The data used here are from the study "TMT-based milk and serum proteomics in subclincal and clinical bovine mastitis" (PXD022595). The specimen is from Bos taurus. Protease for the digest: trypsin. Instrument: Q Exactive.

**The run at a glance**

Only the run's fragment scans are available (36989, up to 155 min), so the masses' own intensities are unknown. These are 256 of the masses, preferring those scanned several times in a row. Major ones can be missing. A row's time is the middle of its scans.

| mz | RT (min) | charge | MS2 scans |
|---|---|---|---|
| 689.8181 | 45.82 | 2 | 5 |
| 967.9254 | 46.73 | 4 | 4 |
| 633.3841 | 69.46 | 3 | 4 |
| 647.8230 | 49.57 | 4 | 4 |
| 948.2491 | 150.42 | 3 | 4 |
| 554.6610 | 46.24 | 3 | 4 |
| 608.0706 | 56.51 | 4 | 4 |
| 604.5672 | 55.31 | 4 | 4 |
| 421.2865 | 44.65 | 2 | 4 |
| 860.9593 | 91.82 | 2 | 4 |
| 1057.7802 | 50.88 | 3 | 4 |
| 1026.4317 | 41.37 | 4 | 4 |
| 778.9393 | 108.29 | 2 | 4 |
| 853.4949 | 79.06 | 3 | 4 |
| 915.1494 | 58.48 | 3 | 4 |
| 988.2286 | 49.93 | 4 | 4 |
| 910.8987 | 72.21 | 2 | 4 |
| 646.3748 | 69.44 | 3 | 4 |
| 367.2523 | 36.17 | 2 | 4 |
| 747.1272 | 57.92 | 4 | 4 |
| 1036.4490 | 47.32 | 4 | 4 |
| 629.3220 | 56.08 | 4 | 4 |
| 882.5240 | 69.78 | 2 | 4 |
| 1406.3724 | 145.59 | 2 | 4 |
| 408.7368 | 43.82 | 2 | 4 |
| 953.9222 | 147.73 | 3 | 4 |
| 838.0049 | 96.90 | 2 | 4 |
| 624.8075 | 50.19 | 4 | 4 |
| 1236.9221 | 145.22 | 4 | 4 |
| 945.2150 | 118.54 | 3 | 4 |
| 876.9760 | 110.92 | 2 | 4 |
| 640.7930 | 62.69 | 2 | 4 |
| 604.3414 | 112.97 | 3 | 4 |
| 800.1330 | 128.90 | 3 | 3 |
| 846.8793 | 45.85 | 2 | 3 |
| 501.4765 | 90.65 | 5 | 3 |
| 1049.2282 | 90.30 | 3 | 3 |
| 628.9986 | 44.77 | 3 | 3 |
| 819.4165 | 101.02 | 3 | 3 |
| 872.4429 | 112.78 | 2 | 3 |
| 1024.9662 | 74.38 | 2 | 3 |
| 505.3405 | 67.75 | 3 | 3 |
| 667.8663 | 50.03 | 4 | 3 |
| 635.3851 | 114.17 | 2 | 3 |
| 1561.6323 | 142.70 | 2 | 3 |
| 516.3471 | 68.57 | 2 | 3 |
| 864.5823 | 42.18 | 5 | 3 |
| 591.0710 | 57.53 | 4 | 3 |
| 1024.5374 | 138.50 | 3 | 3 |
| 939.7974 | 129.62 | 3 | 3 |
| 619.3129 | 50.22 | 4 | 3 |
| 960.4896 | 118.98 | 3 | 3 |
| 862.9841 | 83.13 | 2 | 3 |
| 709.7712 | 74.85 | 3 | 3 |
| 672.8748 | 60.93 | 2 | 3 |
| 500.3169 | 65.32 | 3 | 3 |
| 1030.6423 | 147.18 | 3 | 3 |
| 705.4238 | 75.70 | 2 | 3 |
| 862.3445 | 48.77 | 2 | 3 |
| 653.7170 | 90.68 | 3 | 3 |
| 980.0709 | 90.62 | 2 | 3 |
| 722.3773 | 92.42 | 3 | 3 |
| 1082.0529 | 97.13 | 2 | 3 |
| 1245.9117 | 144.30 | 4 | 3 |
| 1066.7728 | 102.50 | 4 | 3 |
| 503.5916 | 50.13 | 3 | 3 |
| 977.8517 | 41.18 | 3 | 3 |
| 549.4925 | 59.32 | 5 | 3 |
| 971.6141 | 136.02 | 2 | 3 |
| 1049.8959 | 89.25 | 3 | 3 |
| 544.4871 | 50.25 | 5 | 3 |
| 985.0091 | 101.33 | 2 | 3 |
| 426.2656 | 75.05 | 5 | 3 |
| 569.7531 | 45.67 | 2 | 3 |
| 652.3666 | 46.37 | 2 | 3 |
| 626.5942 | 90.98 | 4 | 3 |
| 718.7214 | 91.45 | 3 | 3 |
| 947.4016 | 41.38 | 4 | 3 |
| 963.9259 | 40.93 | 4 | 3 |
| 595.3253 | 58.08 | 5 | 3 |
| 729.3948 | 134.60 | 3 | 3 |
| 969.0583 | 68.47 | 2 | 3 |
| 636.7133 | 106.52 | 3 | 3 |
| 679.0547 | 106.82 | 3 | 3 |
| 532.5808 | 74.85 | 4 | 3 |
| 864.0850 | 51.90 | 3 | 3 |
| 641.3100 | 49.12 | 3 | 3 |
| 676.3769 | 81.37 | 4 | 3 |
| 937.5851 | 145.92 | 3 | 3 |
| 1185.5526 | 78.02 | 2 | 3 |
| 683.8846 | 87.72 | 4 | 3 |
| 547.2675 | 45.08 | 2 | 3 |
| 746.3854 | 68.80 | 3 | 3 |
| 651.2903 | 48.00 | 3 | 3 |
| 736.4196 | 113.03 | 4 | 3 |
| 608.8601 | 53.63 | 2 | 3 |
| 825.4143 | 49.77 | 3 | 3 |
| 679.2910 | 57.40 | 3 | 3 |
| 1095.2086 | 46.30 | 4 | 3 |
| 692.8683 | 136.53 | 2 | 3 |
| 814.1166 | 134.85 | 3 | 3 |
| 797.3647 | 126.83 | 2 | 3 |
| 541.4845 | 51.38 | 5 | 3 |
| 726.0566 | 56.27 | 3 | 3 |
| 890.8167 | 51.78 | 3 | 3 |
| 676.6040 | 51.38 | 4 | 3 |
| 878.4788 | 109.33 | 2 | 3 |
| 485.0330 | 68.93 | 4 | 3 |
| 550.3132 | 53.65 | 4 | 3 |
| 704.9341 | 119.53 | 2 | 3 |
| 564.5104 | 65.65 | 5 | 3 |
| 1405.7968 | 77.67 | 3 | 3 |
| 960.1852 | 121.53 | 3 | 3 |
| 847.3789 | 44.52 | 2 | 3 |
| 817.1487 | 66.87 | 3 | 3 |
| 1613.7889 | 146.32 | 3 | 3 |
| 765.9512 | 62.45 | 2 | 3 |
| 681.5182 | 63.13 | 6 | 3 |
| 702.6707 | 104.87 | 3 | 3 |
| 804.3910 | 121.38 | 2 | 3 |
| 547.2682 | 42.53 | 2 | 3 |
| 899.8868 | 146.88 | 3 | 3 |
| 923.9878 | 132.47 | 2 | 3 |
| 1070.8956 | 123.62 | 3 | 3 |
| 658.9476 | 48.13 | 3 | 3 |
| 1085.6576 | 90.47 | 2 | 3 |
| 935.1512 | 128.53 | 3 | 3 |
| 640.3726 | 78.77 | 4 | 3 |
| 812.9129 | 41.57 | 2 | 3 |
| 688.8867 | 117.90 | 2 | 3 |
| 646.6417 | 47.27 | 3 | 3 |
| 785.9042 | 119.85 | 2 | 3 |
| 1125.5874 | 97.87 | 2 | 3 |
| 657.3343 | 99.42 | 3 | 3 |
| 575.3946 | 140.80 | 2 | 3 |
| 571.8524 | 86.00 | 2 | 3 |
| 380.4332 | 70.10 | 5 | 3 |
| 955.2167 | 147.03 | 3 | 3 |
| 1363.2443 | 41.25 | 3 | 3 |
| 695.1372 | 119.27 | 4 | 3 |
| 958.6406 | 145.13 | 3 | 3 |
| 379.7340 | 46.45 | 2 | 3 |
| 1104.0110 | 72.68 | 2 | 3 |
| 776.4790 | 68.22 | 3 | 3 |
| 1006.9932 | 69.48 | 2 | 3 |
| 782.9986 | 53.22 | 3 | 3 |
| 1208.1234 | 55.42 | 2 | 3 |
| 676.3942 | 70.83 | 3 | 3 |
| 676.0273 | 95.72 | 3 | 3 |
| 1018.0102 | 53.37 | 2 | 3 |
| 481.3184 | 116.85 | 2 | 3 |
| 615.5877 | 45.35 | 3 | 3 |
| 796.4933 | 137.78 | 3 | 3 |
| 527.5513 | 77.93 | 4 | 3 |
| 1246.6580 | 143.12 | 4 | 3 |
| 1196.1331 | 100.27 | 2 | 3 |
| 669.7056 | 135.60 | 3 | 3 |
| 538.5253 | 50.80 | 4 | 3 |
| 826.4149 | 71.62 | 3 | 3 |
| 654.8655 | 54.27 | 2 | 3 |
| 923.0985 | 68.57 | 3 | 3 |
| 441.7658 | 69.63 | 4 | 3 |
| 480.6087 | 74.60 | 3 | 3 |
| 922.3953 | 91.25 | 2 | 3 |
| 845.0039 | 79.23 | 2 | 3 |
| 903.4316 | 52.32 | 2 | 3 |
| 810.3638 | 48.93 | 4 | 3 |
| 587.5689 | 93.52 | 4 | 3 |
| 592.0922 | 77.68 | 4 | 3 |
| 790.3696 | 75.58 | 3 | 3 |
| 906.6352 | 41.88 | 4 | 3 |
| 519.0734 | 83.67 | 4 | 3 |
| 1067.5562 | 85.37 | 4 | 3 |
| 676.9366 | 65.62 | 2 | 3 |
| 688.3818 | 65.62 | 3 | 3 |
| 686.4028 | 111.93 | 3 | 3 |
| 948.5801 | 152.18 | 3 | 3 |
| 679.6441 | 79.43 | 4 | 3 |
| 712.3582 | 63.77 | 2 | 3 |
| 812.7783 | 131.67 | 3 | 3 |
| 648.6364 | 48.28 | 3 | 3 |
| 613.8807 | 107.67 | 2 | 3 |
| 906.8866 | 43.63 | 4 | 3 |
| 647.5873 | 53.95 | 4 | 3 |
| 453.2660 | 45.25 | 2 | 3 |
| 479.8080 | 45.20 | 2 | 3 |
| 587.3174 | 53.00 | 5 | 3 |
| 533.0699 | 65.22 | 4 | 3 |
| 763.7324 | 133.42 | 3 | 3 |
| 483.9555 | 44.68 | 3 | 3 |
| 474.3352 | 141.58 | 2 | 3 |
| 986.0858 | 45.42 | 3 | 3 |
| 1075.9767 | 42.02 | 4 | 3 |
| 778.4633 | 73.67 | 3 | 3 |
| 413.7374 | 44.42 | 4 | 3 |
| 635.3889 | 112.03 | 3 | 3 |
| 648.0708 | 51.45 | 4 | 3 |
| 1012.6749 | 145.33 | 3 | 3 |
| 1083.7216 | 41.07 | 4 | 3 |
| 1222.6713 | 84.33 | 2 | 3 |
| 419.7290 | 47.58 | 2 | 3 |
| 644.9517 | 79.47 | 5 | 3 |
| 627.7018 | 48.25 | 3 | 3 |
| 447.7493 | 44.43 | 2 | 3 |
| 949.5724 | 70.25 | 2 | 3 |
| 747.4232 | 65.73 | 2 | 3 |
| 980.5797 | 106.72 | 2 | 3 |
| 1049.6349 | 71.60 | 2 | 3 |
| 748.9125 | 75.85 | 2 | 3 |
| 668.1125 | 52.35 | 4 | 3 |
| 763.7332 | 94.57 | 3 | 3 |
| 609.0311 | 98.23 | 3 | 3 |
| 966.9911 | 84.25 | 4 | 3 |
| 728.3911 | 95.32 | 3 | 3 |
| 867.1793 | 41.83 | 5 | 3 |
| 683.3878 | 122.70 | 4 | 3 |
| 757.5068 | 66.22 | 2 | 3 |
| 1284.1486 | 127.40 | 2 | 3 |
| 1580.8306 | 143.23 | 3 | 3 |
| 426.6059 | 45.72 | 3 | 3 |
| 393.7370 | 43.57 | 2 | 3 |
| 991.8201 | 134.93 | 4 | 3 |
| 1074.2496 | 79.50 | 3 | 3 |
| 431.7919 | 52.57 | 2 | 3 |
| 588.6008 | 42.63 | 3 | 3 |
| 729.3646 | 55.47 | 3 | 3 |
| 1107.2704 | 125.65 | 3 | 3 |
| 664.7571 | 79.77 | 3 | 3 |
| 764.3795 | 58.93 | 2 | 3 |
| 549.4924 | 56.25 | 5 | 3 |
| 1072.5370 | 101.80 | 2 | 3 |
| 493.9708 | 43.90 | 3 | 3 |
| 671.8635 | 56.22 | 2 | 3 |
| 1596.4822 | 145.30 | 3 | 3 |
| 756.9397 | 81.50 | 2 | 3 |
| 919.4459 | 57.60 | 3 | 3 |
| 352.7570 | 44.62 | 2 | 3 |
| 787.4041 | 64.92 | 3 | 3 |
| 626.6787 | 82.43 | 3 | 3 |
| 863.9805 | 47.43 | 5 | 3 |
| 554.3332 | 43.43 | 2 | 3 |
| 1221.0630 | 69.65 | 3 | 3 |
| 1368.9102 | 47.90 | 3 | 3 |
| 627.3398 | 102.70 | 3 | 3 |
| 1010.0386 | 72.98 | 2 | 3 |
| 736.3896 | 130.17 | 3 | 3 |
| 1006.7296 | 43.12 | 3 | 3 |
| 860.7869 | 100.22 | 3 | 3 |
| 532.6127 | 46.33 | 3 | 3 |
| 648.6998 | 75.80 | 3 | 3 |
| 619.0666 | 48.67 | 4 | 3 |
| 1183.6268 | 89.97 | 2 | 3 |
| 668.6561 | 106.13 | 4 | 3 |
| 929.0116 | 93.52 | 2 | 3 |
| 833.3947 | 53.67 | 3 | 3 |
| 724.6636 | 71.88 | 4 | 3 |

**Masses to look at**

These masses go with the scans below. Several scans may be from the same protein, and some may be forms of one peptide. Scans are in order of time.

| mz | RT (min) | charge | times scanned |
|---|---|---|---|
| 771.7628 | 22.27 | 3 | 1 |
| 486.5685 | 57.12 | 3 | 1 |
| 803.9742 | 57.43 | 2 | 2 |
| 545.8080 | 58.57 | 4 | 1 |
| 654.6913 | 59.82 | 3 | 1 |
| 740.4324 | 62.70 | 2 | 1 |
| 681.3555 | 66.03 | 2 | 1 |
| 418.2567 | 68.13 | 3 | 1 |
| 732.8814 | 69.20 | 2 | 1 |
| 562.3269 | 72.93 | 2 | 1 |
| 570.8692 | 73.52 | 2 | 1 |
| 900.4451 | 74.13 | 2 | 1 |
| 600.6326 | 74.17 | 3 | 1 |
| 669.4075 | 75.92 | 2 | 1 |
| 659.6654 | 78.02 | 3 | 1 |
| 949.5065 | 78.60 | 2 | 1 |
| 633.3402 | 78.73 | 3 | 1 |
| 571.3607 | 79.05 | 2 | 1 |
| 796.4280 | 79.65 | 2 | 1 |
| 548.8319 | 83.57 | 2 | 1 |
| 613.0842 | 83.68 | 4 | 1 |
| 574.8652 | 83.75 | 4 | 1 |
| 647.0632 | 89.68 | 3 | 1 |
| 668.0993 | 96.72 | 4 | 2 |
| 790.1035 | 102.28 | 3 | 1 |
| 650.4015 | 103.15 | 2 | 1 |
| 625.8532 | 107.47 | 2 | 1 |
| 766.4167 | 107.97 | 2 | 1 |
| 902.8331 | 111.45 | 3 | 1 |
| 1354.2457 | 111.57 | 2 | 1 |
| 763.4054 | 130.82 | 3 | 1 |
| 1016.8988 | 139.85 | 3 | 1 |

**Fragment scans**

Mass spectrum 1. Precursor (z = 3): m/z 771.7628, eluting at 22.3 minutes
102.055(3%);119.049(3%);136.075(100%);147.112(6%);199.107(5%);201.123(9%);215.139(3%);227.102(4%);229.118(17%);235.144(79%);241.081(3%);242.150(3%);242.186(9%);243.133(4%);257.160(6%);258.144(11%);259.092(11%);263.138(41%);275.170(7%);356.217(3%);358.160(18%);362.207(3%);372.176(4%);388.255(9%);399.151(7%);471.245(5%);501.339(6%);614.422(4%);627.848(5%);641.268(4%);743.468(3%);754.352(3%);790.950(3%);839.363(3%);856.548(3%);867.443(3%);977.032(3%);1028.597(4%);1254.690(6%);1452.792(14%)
Best match: (tmt)-K(tmt)C(cam)STSPLLEAC(cam)AFLTR selected as M+1 - uncertain, 60%
From: Lactotransferrin (LTF, P24627), if the peptide is right
Fragment ions: 102.055 immonium E

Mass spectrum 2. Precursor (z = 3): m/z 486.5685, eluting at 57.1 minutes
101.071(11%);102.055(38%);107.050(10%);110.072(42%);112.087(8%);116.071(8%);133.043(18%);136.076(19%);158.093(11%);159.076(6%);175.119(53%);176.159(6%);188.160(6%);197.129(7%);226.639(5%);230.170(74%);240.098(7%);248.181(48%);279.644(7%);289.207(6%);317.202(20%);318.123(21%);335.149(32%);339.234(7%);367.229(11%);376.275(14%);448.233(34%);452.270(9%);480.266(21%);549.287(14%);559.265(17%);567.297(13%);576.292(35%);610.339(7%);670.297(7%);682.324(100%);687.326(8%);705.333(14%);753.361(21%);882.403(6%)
Best match: (tmt)-SYSDAEQLC(cam)R - secure, 99%
From: Conglutinin (CGN1, P23805) (or a close relative)
Fragment ions: 101.071 immonium Q; 102.055 immonium E; 112.087 immonium R-NH3; 133.043 immonium C(cam); 136.076 immonium Y; 158.093 y1-NH3; 175.119 y1; 230.170 intact tag; 289.207 a1; 317.202 b1; 318.123 y2-NH3; 335.149 y2; 448.233 y3; 452.270 a2; 480.266 b2; 549.287 b3-H2O; 559.265 y4-NH3; 567.297 b3; 576.292 y4; 682.324 b4; 687.326 y5-H2O; 705.333 y5; 753.361 b5; 882.403 b6

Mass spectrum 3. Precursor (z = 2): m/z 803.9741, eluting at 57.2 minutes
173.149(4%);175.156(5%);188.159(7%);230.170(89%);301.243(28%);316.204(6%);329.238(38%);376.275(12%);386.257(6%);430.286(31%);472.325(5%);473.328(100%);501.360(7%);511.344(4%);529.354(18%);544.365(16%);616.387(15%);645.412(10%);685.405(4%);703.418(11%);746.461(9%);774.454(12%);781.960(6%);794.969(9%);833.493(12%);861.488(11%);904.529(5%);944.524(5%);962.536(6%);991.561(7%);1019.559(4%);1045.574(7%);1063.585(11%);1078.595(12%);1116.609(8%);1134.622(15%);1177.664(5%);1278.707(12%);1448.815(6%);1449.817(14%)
Best match: VTSSEK(tmt)SVSPK(tmt) - favoured, 70%
From: Intersectin 2 (ITSN2, A0A3Q1M100), if the peptide is right
Fragment ions: 230.170 intact tag; 376.275 y1; 473.328 y2; 544.365 int(K(tmt)SV); 746.461 y5; 794.969 precursor-H2O++; 833.493 a6; 861.488 b6; 1116.609 b9-H2O; 1134.622 b9

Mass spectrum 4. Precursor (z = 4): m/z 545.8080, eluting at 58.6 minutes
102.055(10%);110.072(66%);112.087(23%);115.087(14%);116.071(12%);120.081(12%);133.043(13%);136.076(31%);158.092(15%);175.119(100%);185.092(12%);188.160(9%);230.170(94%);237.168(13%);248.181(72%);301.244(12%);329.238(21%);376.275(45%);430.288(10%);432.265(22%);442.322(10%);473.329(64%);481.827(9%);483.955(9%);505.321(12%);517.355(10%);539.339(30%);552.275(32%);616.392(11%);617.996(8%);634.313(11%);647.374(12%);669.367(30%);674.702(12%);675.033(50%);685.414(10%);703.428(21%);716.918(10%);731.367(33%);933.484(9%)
Best match: (tmt)-VIYK(tmt)DSERPSGISDR - secure, 99%
From: Ig-like domain-containing protein (A0AAA9SGJ8)
Fragment ions: 102.055 immonium E; 112.087 immonium R-NH3; 136.076 immonium Y; 158.092 y1-NH3; 175.119 y1; 230.170 intact tag; 301.244 a1; 329.238 b1; 442.322 b2; 481.827 b4++; 483.955 b8+++; 539.339 b5++; 552.275 y10++; 617.996 y14+++; 634.313 y6; 647.374 b7++; 669.367 b14+++; 716.918 b8-NH3++; 731.367 y7

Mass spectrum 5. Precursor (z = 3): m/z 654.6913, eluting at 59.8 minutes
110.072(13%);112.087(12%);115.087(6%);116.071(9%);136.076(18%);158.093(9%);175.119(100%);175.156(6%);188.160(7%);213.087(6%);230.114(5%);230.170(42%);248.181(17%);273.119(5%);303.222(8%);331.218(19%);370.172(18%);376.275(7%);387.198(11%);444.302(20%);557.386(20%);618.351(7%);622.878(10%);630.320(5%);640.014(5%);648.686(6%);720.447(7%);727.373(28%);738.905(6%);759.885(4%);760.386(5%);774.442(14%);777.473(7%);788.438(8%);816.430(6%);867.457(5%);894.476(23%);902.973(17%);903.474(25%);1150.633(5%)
Best match: (tmt)-TIIYGTNSRPSGVPDR - favoured, 75%
Fragment ions: 112.087 immonium R-NH3; 136.076 immonium Y; 158.093 y1-NH3; 175.119 y1; 213.087 int(PD); 230.170 intact tag; 273.119 y2-NH3; 303.222 a1; 331.218 b1; 370.172 y3-NH3; 387.198 y3; 444.302 b2; 557.386 b3; 618.351 b9++; 630.320 y6; 648.686 precursor-H2O+++; 720.447 b4; 727.373 y7; 738.905 b12++; 759.885 y14++; 760.386 y14++ M+1; 777.473 b5; 788.438 b13++; 816.430 y15++; 894.476 b15++

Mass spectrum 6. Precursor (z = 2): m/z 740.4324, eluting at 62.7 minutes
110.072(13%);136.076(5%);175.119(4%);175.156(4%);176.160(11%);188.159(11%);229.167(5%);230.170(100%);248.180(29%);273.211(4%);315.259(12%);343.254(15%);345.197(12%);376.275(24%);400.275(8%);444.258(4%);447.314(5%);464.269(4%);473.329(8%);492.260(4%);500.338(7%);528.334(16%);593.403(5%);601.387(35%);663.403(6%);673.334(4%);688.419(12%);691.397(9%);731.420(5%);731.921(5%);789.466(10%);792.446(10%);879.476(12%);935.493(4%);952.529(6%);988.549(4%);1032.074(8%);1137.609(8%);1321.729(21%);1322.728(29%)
Best match: (tmt)-LGQYTSPGAK(tmt) - favoured, 75%
Fragment ions: 136.076 immonium Y; 230.170 intact tag; 315.259 a1; 343.254 b1; 376.275 y1; 400.275 b2; 447.314 y2; 500.338 a3; 528.334 b3; 601.387 y4; 663.403 a4; 688.419 y5; 691.397 b4; 731.420 precursor-H2O++; 731.921 precursor-NH3++; 789.466 y6; 792.446 b5; 879.476 b6; 952.529 y7; 1137.609 y9

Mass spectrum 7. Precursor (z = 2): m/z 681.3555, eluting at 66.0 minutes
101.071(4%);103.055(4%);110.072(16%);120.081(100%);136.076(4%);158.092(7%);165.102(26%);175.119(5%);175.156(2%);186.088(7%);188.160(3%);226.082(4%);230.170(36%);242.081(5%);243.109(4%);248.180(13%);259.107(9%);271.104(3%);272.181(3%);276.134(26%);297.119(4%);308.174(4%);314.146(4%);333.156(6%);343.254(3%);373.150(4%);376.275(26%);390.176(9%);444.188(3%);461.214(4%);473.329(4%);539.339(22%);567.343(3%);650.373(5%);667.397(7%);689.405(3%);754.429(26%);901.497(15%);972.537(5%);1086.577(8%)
Best match: FQNAFSQYK(tmt) - secure, 99%
From: Conglutinin (CGN1, P23805)
Fragment ions: 101.071 immonium Q; 120.081 immonium F; 136.076 immonium Y; 158.092 int(NA-CO); 186.088 int(NA); 230.170 intact tag; 243.109 int(QN); 259.107 b2-NH3; 276.134 b2; 314.146 int(QNA); 333.156 int(NAF); 373.150 b3-NH3; 376.275 y1; 390.176 b3; 444.188 b4-NH3; 461.214 b4; 539.339 y2; 650.373 y3-NH3; 667.397 y3; 754.429 y4; 901.497 y5; 972.537 y6; 1086.577 y7

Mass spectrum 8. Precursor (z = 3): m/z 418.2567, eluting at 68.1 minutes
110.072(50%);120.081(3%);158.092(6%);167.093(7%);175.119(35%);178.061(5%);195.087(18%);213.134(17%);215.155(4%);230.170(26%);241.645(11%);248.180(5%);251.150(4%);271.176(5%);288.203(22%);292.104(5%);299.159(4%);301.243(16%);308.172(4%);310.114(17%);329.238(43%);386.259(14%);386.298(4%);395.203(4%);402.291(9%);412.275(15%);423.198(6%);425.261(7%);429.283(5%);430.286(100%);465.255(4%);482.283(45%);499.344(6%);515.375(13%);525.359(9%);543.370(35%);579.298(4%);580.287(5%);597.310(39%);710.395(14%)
Best match: (tmt)-VTILDGHLR - secure, 99%
From: Conglutinin (CGN1, P23805)
Fragment ions: 110.072 immonium H; 158.092 y1-NH3; 167.093 int(GH-CO); 175.119 y1; 195.087 int(GH); 213.134 y3++; 230.170 intact tag; 241.645 y4++; 251.150 int(HL); 271.176 y2-NH3; 288.203 y2; 299.159 y5++; 301.243 a1; 308.172 int(GHL); 310.114 int(DGH); 329.238 b1; 402.291 a2; 412.275 b2-H2O; 423.198 int(LDGH); 425.261 y3; 430.286 b2; 465.255 y4-NH3; 482.283 y4; 515.375 a3; 525.359 b3-H2O; 543.370 b3; 579.298 y5-H2O; 580.287 y5-NH3; 597.310 y5; 710.395 y6

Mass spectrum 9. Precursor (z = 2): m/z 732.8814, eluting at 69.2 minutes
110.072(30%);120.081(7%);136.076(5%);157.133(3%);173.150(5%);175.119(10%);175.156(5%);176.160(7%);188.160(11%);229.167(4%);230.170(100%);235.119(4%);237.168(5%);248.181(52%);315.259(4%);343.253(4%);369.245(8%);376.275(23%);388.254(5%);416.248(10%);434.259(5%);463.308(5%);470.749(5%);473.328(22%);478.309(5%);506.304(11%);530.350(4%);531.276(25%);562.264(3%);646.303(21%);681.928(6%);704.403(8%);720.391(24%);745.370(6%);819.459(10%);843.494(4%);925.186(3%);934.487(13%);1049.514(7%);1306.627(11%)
Best match: (tmt)-WN(deam)DVPC(cam)SK(tmt) - secure, 99%
From: Conglutinin (CGN1, P23805)
Fragment ions: 230.170 intact tag; 376.275 y1; 388.254 a1; 416.248 b1; 463.308 y2; 531.276 b2; 646.303 b3; 720.391 y4; 745.370 b4; 819.459 y5; 934.487 y6; 1049.514 y7

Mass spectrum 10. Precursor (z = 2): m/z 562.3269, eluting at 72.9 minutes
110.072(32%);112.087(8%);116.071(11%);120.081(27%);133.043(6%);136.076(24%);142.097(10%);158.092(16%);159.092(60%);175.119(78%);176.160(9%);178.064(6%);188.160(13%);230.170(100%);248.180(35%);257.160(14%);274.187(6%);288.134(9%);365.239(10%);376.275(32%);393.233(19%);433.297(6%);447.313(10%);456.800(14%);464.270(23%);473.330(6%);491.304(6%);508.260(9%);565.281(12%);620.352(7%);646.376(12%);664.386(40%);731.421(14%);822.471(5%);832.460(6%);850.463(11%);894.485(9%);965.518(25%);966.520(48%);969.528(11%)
Best match: (tmt)-YAVTWVR - secure, 98%
From: Ig heavy chain variable region (A0A6B9SBI8)
Fragment ions: 112.087 immonium R-NH3; 136.076 immonium Y; 158.092 y1-NH3; 159.092 immonium W; 175.119 y1; 230.170 intact tag; 257.160 y2-NH3; 274.187 y2; 288.134 int(TW); 365.239 a1; 393.233 b1; 464.270 b2; 646.376 b4-H2O; 664.386 b4; 731.421 y6; 822.471 a5; 832.460 b5-H2O; 850.463 b5

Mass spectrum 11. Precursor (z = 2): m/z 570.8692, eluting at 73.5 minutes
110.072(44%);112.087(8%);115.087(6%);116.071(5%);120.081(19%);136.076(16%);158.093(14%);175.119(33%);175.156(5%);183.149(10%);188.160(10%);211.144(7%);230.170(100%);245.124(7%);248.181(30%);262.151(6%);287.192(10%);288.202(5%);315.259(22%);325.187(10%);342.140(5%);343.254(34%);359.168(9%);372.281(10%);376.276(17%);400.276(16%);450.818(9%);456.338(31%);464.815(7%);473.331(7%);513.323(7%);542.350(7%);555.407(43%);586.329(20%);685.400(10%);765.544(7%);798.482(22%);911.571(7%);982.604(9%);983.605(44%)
Best match: (tmt)-IIVPLNSR - secure, 99%
From: Joining chain of multimeric IgA and IgM (JCHAIN, A0AAA9SFD8)
Fragment ions: 112.087 immonium R-NH3; 158.093 y1-NH3; 175.119 y1; 230.170 intact tag; 245.124 y2-NH3; 262.151 y2; 315.259 a1; 325.187 int(PLN); 343.254 b1; 359.168 y3-NH3; 456.338 b2; 555.407 b3; 586.329 y5; 685.400 y6; 765.544 b5; 798.482 y7

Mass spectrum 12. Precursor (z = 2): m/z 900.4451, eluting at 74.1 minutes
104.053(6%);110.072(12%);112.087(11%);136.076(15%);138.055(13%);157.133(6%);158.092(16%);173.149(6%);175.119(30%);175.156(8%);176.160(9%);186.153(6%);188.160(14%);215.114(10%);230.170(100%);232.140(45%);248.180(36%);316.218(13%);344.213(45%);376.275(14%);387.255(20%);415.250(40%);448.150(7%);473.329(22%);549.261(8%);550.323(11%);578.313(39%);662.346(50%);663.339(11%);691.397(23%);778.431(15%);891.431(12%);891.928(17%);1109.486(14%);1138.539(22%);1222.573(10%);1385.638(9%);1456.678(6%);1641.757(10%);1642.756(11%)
Best match: (tmt)-NAYLSMNDISTEGR - secure, 99%
From: Conglutinin (CGN1, P23805)
Fragment ions: 104.053 immonium M; 112.087 immonium R-NH3; 136.076 immonium Y; 158.092 y1-NH3; 175.119 y1; 215.114 y2-NH3; 230.170 intact tag; 232.140 y2; 316.218 a1; 344.213 b1; 387.255 a2; 415.250 b2; 448.150 int(SMND); 549.261 y5; 550.323 a3; 578.313 b3; 662.346 y6; 691.397 b4; 778.431 b5; 891.928 precursor-NH3++; 1109.486 y10; 1138.539 b8; 1222.573 y11; 1385.638 y12; 1456.678 y13

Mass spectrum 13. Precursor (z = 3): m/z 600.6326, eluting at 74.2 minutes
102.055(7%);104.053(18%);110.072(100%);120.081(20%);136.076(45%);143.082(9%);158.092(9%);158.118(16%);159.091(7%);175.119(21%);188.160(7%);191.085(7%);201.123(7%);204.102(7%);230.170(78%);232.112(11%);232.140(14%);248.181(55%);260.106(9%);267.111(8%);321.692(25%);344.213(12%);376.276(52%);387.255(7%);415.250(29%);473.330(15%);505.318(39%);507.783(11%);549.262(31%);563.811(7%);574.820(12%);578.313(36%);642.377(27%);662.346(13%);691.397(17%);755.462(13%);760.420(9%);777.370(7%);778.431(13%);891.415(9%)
The same neutral mass as scan 12, in a different charge state and at about the same time. Shared peaks include that scan's b2, b3, b4, b5, y1, y2, y5 and y6.
Best match: (tmt)-NAYLSMNDISTEGR - secure, 99%
From: Conglutinin (CGN1, P23805)
Fragment ions: 102.055 immonium E; 104.053 immonium M; 136.076 immonium Y; 158.092 y1-NH3; 175.119 y1; 230.170 intact tag; 232.140 y2; 344.213 b1; 387.255 a2; 415.250 b2; 549.262 y5; 578.313 b3; 662.346 y6; 691.397 b4; 760.420 b5-H2O; 777.370 y7; 778.431 b5; 891.415 y8

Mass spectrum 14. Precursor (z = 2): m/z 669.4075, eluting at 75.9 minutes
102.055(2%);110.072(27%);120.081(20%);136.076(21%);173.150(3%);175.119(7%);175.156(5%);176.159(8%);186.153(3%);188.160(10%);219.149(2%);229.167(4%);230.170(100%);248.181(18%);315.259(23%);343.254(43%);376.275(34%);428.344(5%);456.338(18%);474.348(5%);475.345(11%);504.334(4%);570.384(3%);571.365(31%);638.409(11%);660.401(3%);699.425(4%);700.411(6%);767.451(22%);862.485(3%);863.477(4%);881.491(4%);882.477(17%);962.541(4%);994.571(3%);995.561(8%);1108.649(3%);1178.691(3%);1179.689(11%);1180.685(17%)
Best match: (tmt)-LLDYVEK(tmt) - uncertain, 45%
Fragment ions: 102.055 immonium E; 136.076 immonium Y; 230.170 intact tag; 315.259 a1; 343.254 b1; 376.275 y1; 428.344 a2; 456.338 b2; 571.365 b3; 660.401 precursor-H2O++; 767.451 y4; 882.477 y5; 962.541 b6; 995.561 y6

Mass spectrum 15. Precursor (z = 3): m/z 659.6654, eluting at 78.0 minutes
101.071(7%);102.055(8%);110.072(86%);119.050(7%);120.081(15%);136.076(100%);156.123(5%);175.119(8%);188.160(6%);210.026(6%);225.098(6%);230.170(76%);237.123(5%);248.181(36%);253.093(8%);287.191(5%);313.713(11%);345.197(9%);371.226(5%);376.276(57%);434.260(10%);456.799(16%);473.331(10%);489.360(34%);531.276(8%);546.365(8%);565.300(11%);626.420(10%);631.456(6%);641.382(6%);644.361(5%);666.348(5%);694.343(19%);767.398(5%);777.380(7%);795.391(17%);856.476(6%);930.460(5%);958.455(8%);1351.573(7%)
Best match: (tmt)-GFMETYYDDHLK(tmt) - secure, 99%
From: Apolipoprotein C-IV (APOC4, Q3SYR5)
Fragment ions: 102.055 immonium E; 110.072 immonium H; 120.081 immonium F; 136.076 immonium Y; 225.098 int(DH-CO); 230.170 intact tag; 253.093 int(DH); 287.191 b1; 313.713 y3++; 371.226 y4++; 376.276 y1; 434.260 b2; 489.360 y2; 565.300 b3; 626.420 y3; 666.348 a4; 694.343 b4; 767.398 a5; 777.380 b5-H2O; 795.391 b5; 856.476 y5; 930.460 a6; 958.455 b6; 1351.573 b9

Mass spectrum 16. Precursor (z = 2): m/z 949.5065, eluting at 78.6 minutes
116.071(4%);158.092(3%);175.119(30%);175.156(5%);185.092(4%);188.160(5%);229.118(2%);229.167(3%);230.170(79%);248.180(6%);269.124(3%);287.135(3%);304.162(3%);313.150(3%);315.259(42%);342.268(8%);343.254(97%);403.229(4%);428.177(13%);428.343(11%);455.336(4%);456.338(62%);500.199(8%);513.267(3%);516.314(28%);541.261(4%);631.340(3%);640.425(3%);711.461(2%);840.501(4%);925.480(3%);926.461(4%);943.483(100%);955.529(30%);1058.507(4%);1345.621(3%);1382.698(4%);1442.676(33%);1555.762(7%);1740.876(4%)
Best match: (tmt)-IIPSAEDPSQDIVER - secure, 99%
From: Joining chain of multimeric IgA and IgM (JCHAIN, A0AAA9SFD8)
Fragment ions: 158.092 y1-NH3; 175.119 y1; 185.092 int(PS); 229.118 int(DI); 230.170 intact tag; 287.135 y2-NH3; 304.162 y2; 313.150 int(PSQ); 315.259 a1; 343.254 b1; 403.229 y3; 428.177 int(DPSQ); 428.343 a2; 456.338 b2; 500.199 int(PSAED); 516.314 y4; 541.261 int(PSQDI); 631.340 y5; 640.425 b4; 711.461 b5; 840.501 b6; 925.480 y8-H2O; 926.461 y8-NH3; 943.483 y8; 955.529 b7; 1058.507 y9; 1345.621 y12; 1382.698 b11; 1442.676 y13; 1555.762 y14

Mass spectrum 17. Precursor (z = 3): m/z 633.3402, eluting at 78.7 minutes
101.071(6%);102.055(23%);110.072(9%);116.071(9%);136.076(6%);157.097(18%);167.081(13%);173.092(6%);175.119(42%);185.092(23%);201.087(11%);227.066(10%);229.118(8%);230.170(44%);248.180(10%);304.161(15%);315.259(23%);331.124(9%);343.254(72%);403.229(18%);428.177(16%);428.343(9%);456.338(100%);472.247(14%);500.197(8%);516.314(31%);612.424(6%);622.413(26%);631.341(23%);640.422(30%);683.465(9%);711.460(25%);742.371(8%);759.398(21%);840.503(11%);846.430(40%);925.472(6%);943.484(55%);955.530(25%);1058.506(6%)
The same neutral mass as scan 16, at another charge and at about the same time. Shared peaks include that scan's b7, y1, y2, y3, y4, y5, y8 and y9.
Best match: (tmt)-IIPSAEDPSQDIVER - secure, 99%
From: Joining chain of multimeric IgA and IgM (JCHAIN, A0AAA9SFD8)
Fragment ions: 101.071 immonium Q; 102.055 immonium E; 157.097 int(PS-CO); 167.081 int(PS-H2O); 173.092 int(AE-CO); 175.119 y1; 185.092 int(PS); 201.087 int(AE); 229.118 int(DI); 230.170 intact tag; 304.161 y2; 315.259 a1; 331.124 int(SQD); 343.254 b1; 403.229 y3; 428.177 int(DPSQ); 428.343 a2; 456.338 b2; 472.247 y8++; 500.197 int(PSAED); 516.314 y4; 612.424 a4; 622.413 b4-H2O; 631.341 y5; 640.422 b4; 683.465 a5; 711.460 b5; 742.371 y6-NH3; 759.398 y6; 840.503 b6; 846.430 y7; 925.472 y8-H2O; 943.484 y8; 955.530 b7; 1058.506 y9

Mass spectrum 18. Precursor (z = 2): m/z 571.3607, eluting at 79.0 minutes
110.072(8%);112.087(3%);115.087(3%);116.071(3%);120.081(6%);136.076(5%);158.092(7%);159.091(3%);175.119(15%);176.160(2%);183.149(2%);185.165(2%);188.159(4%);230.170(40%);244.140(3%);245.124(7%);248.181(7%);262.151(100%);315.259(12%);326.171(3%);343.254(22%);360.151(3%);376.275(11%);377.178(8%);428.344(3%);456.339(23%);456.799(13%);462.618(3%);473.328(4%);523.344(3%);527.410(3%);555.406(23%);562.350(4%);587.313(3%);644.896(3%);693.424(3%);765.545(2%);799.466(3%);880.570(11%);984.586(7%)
Against scan 11, this peptide measures about 0.98 Da heavier. Recurring here: that scan's b1, b2, b3, b5, y1 and y2. Shifted by that mass: scan 11's y5 to 587.313, y7 to 799.466.
Best match: (tmt)-IIVPLN(deam)SR - secure, 99%
From: Joining chain of multimeric IgA and IgM (JCHAIN, A0AAA9SFD8)
Fragment ions: 112.087 immonium R-NH3; 158.092 y1-NH3; 175.119 y1; 230.170 intact tag; 244.140 y2-H2O; 245.124 y2-NH3; 262.151 y2; 315.259 a1; 326.171 int(PLN(deam)); 343.254 b1; 360.151 y3-NH3; 377.178 y3; 428.344 a2; 456.339 b2; 527.410 a3; 555.406 b3; 562.350 precursor-H2O++; 587.313 y5; 765.545 b5; 799.466 y7; 880.570 b6

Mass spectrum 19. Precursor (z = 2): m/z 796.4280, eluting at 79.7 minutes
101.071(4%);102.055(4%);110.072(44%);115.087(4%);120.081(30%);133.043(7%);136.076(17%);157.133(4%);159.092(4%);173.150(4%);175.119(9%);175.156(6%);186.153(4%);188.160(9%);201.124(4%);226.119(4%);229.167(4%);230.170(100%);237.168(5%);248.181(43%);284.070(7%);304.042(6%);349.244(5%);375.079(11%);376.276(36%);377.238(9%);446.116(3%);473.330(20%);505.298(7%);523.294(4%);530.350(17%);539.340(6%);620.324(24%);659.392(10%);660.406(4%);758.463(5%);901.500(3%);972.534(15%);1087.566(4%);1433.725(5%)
Compared with scan 7, the neutral mass is about 230.14 Da heavier. The peaks in common include scan 7's y1, y2, y5 and y6. Shifted by that mass: scan 7's b3 to 620.324.
Best match: (tmt)-FQN(deam)AFSQYK(tmt) - secure, 99%
From: Conglutinin (CGN1, P23805)
Fragment ions: 101.071 immonium Q; 120.081 immonium F; 136.076 immonium Y; 230.170 intact tag; 349.244 a1; 376.276 y1; 377.238 b1; 505.298 b2; 539.340 y2; 620.324 b3; 901.500 y5; 972.534 y6; 1087.566 y7

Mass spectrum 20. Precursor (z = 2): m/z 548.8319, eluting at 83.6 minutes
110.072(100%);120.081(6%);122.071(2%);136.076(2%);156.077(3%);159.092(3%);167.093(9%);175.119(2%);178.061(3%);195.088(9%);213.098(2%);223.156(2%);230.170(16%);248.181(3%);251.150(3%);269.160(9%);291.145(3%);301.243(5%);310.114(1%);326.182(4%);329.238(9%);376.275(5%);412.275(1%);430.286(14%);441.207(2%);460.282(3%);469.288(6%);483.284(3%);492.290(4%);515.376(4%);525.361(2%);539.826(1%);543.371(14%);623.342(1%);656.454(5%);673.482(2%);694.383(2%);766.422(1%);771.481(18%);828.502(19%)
Against scan 8, the neutral mass is about 156.10 Da lighter. Recurring here: scan 8's b1, b2 and b3. Shifted by that mass: scan 8's y3 to 269.160 (y2 here), y4 to 326.182 (y3 here), y5 to 441.207 (y4 here).
Best match: (tmt)-VTILDGHL - secure, 99%
From: Conglutinin (CGN1, P23805)
Fragment ions: 110.072 immonium H; 167.093 int(GH-CO); 195.088 int(GH); 230.170 intact tag; 251.150 y2-H2O; 269.160 y2; 301.243 a1; 310.114 int(DGH); 326.182 y3; 329.238 b1; 412.275 b2-H2O; 430.286 b2; 441.207 y4; 483.284 b7++; 515.376 a3; 525.361 b3-H2O; 539.826 precursor-H2O++; 543.371 b3; 656.454 b4; 771.481 b5; 828.502 b6

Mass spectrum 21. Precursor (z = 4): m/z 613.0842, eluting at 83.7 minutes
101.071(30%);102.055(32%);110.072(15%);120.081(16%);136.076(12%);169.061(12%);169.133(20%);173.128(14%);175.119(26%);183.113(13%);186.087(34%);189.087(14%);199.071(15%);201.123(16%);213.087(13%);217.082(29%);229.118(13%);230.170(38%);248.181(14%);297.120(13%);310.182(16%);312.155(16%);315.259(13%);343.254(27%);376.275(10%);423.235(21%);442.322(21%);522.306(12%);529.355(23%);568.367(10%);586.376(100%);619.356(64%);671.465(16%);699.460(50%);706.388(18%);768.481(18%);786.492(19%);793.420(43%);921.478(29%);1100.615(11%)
Best match: (tmt)-IVSGISEGQVETVQSSPVTFR - favoured, 75%
Fragment ions: 101.071 immonium Q; 102.055 immonium E; 120.081 immonium F; 173.128 int(IS-CO); 175.119 y1; 183.113 int(IS-H2O); 186.087 int(GQ); 189.087 int(SE-CO); 199.071 int(SE-H2O); 201.123 int(IS); 217.082 int(SE); 229.118 int(VE); 230.170 intact tag; 310.182 y5++; 315.259 a1; 343.254 b1; 423.235 y3; 442.322 b2; 522.306 y4; 529.355 b3; 568.367 b4-H2O; 586.376 b4; 619.356 y5; 671.465 a5; 699.460 b5; 706.388 y6; 768.481 b6-H2O; 786.492 b6; 793.420 y7; 921.478 y8; 1100.615 b9

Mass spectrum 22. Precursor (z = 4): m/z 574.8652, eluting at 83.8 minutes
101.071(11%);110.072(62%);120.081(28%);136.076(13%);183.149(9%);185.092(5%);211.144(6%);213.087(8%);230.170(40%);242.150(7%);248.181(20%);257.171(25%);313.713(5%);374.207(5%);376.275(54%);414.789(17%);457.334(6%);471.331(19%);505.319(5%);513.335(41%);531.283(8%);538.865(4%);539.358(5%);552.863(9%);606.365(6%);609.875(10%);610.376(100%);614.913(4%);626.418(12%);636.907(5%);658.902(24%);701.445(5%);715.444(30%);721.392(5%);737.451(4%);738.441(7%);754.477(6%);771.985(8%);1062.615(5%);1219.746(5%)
Best match: (tmt)-K(tmt)IQLYDPILQIHK(tmt) - secure, 99%
From: Lipopolysaccharide-binding protein (LBP, Q2TBI0)
Fragment ions: 101.071 immonium Q; 110.072 immonium H; 136.076 immonium Y; 183.149 int(PI-CO); 185.092 int(DP-CO); 211.144 int(PI); 213.087 int(DP); 230.170 intact tag; 242.150 int(IQ); 257.171 y2++; 313.713 y3++; 376.275 y1; 414.789 b3++; 471.331 b4++; 513.335 y2; 552.863 b5++; 610.376 b6++; 626.418 y3; 658.902 b7++; 715.444 b8++; 737.451 y4-NH3; 754.477 y4; 771.985 b9++; 1219.746 b6

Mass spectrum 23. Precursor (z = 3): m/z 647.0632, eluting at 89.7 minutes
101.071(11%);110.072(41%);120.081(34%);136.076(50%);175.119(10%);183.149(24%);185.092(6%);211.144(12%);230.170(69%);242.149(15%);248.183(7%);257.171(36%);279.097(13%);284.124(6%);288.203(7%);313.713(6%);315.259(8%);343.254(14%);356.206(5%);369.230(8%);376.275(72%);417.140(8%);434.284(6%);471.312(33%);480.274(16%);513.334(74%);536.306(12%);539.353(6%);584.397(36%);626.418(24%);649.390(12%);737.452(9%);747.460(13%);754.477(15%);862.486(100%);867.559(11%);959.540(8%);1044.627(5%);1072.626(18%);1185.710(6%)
Compared with scan 22, this peptide measures about 357.26 Da lighter. Shared peaks include that scan's y1, y2, y2++, y3, y3++ and y4. Moved by the same mass: that scan's b6 to 862.486 (b5 here).
Best match: (tmt)-IQLYDPILQIHK(tmt) - secure, 99%
From: Lipopolysaccharide-binding protein (LBP, Q2TBI0)
Fragment ions: 101.071 immonium Q; 110.072 immonium H; 136.076 immonium Y; 183.149 int(PI-CO); 211.144 int(PI); 230.170 intact tag; 242.149 int(QL); 257.171 y2++; 279.097 int(YD); 313.713 y3++; 315.259 a1; 343.254 b1; 369.230 y4-NH3++; 376.275 y1; 434.284 y5++; 471.312 b2; 513.334 y2; 539.353 y7++; 584.397 b3; 626.418 y3; 737.452 y4-NH3; 747.460 b4; 754.477 y4; 862.486 b5; 867.559 y5; 959.540 b6; 1044.627 a7; 1072.626 b7; 1185.710 b8

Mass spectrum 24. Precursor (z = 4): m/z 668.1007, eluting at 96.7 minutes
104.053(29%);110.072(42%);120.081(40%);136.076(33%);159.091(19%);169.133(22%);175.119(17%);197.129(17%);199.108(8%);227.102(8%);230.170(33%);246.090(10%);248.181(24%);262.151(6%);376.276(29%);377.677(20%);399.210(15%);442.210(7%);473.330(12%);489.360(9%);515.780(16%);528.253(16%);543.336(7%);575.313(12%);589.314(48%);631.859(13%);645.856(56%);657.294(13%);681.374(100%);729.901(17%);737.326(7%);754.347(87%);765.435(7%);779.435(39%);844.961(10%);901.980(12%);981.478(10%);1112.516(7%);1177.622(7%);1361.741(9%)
Best match: (tmt)-DDRFPVAFLAPVMNLPEEHSR - secure, 99%
From: Lipopolysaccharide-binding protein (LBP, Q2TBI0)
Fragment ions: 104.053 immonium M; 110.072 immonium H; 120.081 immonium F; 169.133 int(PV-CO); 175.119 y1; 197.129 int(PV); 199.108 int(PE-CO); 227.102 int(PE); 230.170 intact tag; 246.090 int(MN); 262.151 y2; 377.677 y6++; 399.210 y3; 442.210 b2-H2O; 515.780 b7++; 528.253 y4; 589.314 b8++; 645.856 b9++; 657.294 y5; 681.374 b10++; 729.901 b11++; 737.326 y6-NH3; 754.347 y6; 779.435 b12++; 844.961 b13++; 901.980 b14++; 981.478 y8; 1112.516 y9; 1177.622 b8; 1361.741 b10

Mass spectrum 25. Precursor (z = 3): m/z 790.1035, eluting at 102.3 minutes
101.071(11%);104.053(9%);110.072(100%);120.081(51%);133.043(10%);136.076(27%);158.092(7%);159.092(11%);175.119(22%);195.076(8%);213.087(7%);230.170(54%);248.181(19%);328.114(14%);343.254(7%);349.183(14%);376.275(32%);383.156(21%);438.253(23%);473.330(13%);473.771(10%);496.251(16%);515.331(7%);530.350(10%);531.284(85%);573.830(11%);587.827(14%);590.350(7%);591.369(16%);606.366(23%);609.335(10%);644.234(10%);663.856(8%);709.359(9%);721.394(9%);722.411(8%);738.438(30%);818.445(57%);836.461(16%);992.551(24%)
Best match: no confident match
Part of the spectrum fits: (tmt)-LFTFHADIC(cam)TLPDTEK(tmt), 3+, precursor 789.42. Ions: 376.275 y1; 591.369 b3; 606.366 y3; 721.394 y4; 738.438 b4; 818.445 y5

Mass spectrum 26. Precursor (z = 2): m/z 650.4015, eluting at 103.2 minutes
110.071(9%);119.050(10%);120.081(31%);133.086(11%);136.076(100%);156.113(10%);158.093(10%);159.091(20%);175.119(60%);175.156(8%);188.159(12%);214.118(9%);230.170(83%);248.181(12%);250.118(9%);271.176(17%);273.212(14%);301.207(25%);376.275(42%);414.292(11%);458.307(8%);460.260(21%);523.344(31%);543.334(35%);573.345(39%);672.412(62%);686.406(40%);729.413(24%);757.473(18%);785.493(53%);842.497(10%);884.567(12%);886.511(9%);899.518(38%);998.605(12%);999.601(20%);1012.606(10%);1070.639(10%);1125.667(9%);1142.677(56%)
Best match: (tmt)-ALEWLGLIR - secure, 99%
Fragment ions: 158.093 y1-NH3; 159.091 immonium W; 175.119 y1; 230.170 intact tag; 271.176 y2-NH3; 273.212 a1; 301.207 b1; 414.292 b2; 458.307 y4; 543.334 b3; 729.413 b4; 757.473 y6; 842.497 b5; 886.511 y7; 899.518 b6; 999.601 y8; 1012.606 b7

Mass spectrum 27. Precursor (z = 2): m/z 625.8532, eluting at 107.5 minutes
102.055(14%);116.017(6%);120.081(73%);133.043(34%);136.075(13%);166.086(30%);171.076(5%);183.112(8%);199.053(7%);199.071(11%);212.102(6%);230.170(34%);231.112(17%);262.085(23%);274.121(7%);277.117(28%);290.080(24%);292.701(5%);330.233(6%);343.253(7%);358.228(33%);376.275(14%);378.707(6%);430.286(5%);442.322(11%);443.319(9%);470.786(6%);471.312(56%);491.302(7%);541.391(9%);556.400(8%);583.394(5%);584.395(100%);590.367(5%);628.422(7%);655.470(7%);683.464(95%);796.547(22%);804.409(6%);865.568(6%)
Best match: (tmt)-QLLVIC(cam)EF - secure, 99%
From: Conglutinin (CGN1, P23805)
Fragment ions: 102.055 immonium E; 120.081 immonium F; 133.043 immonium C(cam); 166.086 y1; 230.170 intact tag; 262.085 int(C(cam)E-CO); 274.121 int(IC(cam)); 277.117 y2-H2O; 290.080 int(C(cam)E); 330.233 a1; 358.228 b1; 443.319 a2; 471.312 b2; 556.400 a3; 584.395 b3; 655.470 a4; 683.464 b4; 796.547 b5

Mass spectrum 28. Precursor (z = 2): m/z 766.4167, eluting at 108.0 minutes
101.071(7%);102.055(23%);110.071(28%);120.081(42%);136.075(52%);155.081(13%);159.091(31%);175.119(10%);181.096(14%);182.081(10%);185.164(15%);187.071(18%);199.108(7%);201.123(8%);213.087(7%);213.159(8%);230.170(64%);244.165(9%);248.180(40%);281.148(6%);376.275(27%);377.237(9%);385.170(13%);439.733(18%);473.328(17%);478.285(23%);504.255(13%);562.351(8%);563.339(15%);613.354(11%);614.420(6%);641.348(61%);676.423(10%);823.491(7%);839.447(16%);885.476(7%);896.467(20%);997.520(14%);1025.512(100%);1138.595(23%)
Best match: (tmt)-FTYPTGEILVY - secure, 99%
From: Conglutinin (CGN1, P23805)
Fragment ions: 102.055 immonium E; 120.081 immonium F; 136.075 immonium Y; 181.096 int(PT-H2O); 182.081 y1; 185.164 int(LV-CO); 187.071 int(GE); 199.108 int(PT); 213.159 int(LV); 230.170 intact tag; 281.148 y2; 377.237 b1; 385.170 int(PTGE); 478.285 b2; 613.354 a3; 641.348 b3; 839.447 b5; 896.467 b6; 997.520 a7; 1025.512 b7; 1138.595 b8

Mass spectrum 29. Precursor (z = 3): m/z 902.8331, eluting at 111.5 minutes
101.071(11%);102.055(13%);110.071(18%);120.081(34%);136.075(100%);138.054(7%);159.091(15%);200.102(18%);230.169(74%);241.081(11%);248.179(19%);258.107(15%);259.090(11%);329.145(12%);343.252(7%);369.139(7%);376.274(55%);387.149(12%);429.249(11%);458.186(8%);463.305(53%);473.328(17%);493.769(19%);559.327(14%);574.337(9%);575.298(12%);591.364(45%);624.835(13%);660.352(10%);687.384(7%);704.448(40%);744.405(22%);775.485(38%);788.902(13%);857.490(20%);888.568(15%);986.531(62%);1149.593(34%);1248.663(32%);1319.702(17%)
Best match: (tmt)-ITDQGLEYVAQEELLALQSK(tmt) - secure, 99%
From: Lipopolysaccharide-binding protein (LBP, Q2TBI0)
Fragment ions: 101.071 immonium Q; 102.055 immonium E; 136.075 immonium Y; 200.102 int(AQ); 230.169 intact tag; 241.081 int(EE-H2O); 258.107 int(QE); 259.090 int(EE); 329.145 int(AQE); 343.252 b1; 369.139 int(QEE-H2O); 376.274 y1; 387.149 int(QEE); 458.186 int(AQEE); 463.305 y2; 559.327 b3; 574.337 y3-NH3; 591.364 y3; 687.384 b4; 704.448 y4; 744.405 b5; 775.485 y5; 857.490 b6; 888.568 y6; 986.531 b7; 1149.593 b8; 1248.663 b9; 1319.702 b10

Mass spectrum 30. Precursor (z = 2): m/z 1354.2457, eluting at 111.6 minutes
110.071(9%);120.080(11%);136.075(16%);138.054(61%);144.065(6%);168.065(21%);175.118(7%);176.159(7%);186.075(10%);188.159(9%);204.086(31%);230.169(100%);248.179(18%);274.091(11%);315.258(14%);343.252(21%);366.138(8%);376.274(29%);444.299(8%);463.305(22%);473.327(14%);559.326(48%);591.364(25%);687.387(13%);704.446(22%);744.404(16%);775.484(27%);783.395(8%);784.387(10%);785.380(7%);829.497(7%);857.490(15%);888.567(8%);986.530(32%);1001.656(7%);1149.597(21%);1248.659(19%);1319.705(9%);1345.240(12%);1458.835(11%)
Best match: (tmt)-ITDQGLEYVAQEELLALQSK(tmt) selected as M+1 - probable, 85%
From: Lipopolysaccharide-binding protein (LBP, Q2TBI0)
Fragment ions: 136.075 immonium Y; 230.169 intact tag; 315.258 a1; 343.252 b1; 376.274 y1; 444.299 b2; 463.305 y2; 559.326 b3; 591.364 y3; 687.387 b4; 704.446 y4; 744.404 b5; 775.484 y5; 829.497 a6; 857.490 b6; 888.567 y6; 986.530 b7; 1001.656 y7; 1149.597 b8; 1248.659 b9; 1319.705 b10; 1345.240 precursor-NH3++; 1458.835 y11

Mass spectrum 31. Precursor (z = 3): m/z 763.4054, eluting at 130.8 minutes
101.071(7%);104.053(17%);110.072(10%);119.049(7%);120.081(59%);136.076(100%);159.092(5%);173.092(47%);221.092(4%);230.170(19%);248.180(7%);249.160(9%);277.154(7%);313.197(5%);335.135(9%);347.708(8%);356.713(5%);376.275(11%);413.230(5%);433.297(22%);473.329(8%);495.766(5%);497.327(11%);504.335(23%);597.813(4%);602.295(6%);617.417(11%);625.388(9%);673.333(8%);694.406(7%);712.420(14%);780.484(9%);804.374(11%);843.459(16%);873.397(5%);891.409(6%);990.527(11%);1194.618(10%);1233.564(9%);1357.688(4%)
Best match: (tmt)-GEADALNLDGGYIYTAGK(tmt) selected as M+2 - favoured, 65%; (tmt)-GEADALN(deam)LDGGYIYTAGK(tmt) selected as M+1 - outside chance, 10%
From: Lactotransferrin (LTF, P24627), if the peptide is right
Fragment ions (top candidate): 136.076 immonium Y; 230.170 intact tag; 376.275 y1; 433.297 y2; 504.335 y3; 602.295 b4; 673.333 b5

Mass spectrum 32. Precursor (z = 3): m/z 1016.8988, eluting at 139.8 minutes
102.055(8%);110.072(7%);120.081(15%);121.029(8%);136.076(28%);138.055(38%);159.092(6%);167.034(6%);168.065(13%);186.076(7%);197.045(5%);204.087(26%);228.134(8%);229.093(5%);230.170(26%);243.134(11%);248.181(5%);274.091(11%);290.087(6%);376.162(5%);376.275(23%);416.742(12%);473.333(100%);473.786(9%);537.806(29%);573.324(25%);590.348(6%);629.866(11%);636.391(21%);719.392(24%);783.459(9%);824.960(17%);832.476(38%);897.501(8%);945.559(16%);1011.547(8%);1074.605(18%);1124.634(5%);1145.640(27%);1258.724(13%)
Best match: (tmt)-FNVELLEALLNYYLLNNFYPK(tmt) - secure, 99%
From: Lipopolysaccharide-binding protein (LBP, Q2TBI0)
Fragment ions: 102.055 immonium E; 120.081 immonium F; 136.076 immonium Y; 228.134 int(LN); 229.093 int(NN); 230.170 intact tag; 243.134 int(EL); 376.162 int(NNF); 376.275 y1; 473.333 y2; 573.324 b3-NH3; 590.348 b3; 636.391 y3; 719.392 b4; 783.459 y4; 832.476 b5; 897.501 y5; 945.559 b6; 1011.547 y6; 1074.605 b7; 1124.634 y7; 1145.640 b8; 1258.724 b9

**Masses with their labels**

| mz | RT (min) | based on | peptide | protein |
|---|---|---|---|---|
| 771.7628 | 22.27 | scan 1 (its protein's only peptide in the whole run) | (tmt)-K(tmt)C(cam)STSPLLEAC(cam)AFLTR selected as M+1 (uncertain) | LTF, if the peptide is right (rests on one peptide) |
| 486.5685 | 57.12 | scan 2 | (tmt)-SYSDAEQLC(cam)R | CGN1 (or a close relative) |
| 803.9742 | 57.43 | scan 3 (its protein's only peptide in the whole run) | VTSSEK(tmt)SVSPK(tmt) (uncertain) | ITSN2, if the peptide is right (rests on one peptide) |
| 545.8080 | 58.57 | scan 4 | (tmt)-VIYK(tmt)DSERPSGISDR | Ig-like domain-containing protein (A0AAA9SGJ8) |
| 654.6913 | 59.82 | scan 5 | (tmt)-TIIYGTNSRPSGVPDR (uncertain) | - |
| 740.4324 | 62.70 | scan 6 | (tmt)-LGQYTSPGAK(tmt) (uncertain) | - |
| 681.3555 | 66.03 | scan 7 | FQNAFSQYK(tmt) | CGN1 |
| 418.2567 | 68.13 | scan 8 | (tmt)-VTILDGHLR | CGN1 |
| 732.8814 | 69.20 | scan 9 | (tmt)-WN(deam)DVPC(cam)SK(tmt) | CGN1 |
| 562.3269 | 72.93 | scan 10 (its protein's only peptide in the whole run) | (tmt)-YAVTWVR | Ig heavy chain variable region (A0A6B9SBI8) (rests on one peptide) |
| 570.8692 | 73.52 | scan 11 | (tmt)-IIVPLNSR | JCHAIN |
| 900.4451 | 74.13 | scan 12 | (tmt)-NAYLSMNDISTEGR | CGN1 |
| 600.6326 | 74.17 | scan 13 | (tmt)-NAYLSMNDISTEGR | CGN1 |
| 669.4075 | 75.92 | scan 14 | (tmt)-LLDYVEK(tmt) (only a guess) | - |
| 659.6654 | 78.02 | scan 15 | (tmt)-GFMETYYDDHLK(tmt) | APOC4 |
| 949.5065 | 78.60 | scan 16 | (tmt)-IIPSAEDPSQDIVER | JCHAIN |
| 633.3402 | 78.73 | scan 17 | (tmt)-IIPSAEDPSQDIVER | JCHAIN |
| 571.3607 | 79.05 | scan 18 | (tmt)-IIVPLN(deam)SR | JCHAIN |
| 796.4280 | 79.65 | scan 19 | (tmt)-FQN(deam)AFSQYK(tmt) | CGN1 |
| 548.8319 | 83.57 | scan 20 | (tmt)-VTILDGHL | CGN1 |
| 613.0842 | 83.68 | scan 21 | (tmt)-IVSGISEGQVETVQSSPVTFR (uncertain) | - |
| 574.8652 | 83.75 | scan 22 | (tmt)-K(tmt)IQLYDPILQIHK(tmt) | LBP |
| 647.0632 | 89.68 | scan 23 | (tmt)-IQLYDPILQIHK(tmt) | LBP |
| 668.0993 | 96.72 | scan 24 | (tmt)-DDRFPVAFLAPVMNLPEEHSR | LBP |
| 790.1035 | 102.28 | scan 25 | unknown | - |
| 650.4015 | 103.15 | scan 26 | (tmt)-ALEWLGLIR | - |
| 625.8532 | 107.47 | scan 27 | (tmt)-QLLVIC(cam)EF | CGN1 |
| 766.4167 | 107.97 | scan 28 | (tmt)-FTYPTGEILVY | CGN1 |
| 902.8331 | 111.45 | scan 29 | (tmt)-ITDQGLEYVAQEELLALQSK(tmt) | LBP |
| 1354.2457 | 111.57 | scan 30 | (tmt)-ITDQGLEYVAQEELLALQSK(tmt) selected as M+1 | LBP |
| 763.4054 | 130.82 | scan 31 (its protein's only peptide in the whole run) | (tmt)-GEADALNLDGGYIYTAGK(tmt) selected as M+2 (uncertain) | LTF, if the peptide is right (rests on one peptide) |
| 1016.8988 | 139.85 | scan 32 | (tmt)-FNVELLEALLNYYLLNNFYPK(tmt) | LBP |

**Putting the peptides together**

- Scans 2, 7, 8, 9, 12, 13, 19, 20, 27 and 28: 8 peptides of Conglutinin (CGN1, P23805). These scans cover residues 225-233, 235-243, 267-276, 304-328 and 356-371 of its 371 residues. 1 of the peptides could also come from a close relative.
- Scans 11, 16, 17 and 18: 2 peptides of Joining chain of multimeric IgA and IgM (JCHAIN, A0AAA9SFD8). These scans cover residues 101-115 and 119-126 of its 214 residues.
- Scans 22, 23, 24, 29, 30 and 32: 5 peptides of Lipopolysaccharide-binding protein (LBP, Q2TBI0). These scans cover residues 34-53, 255-275, 419-439 and 455-467 of its 481 residues.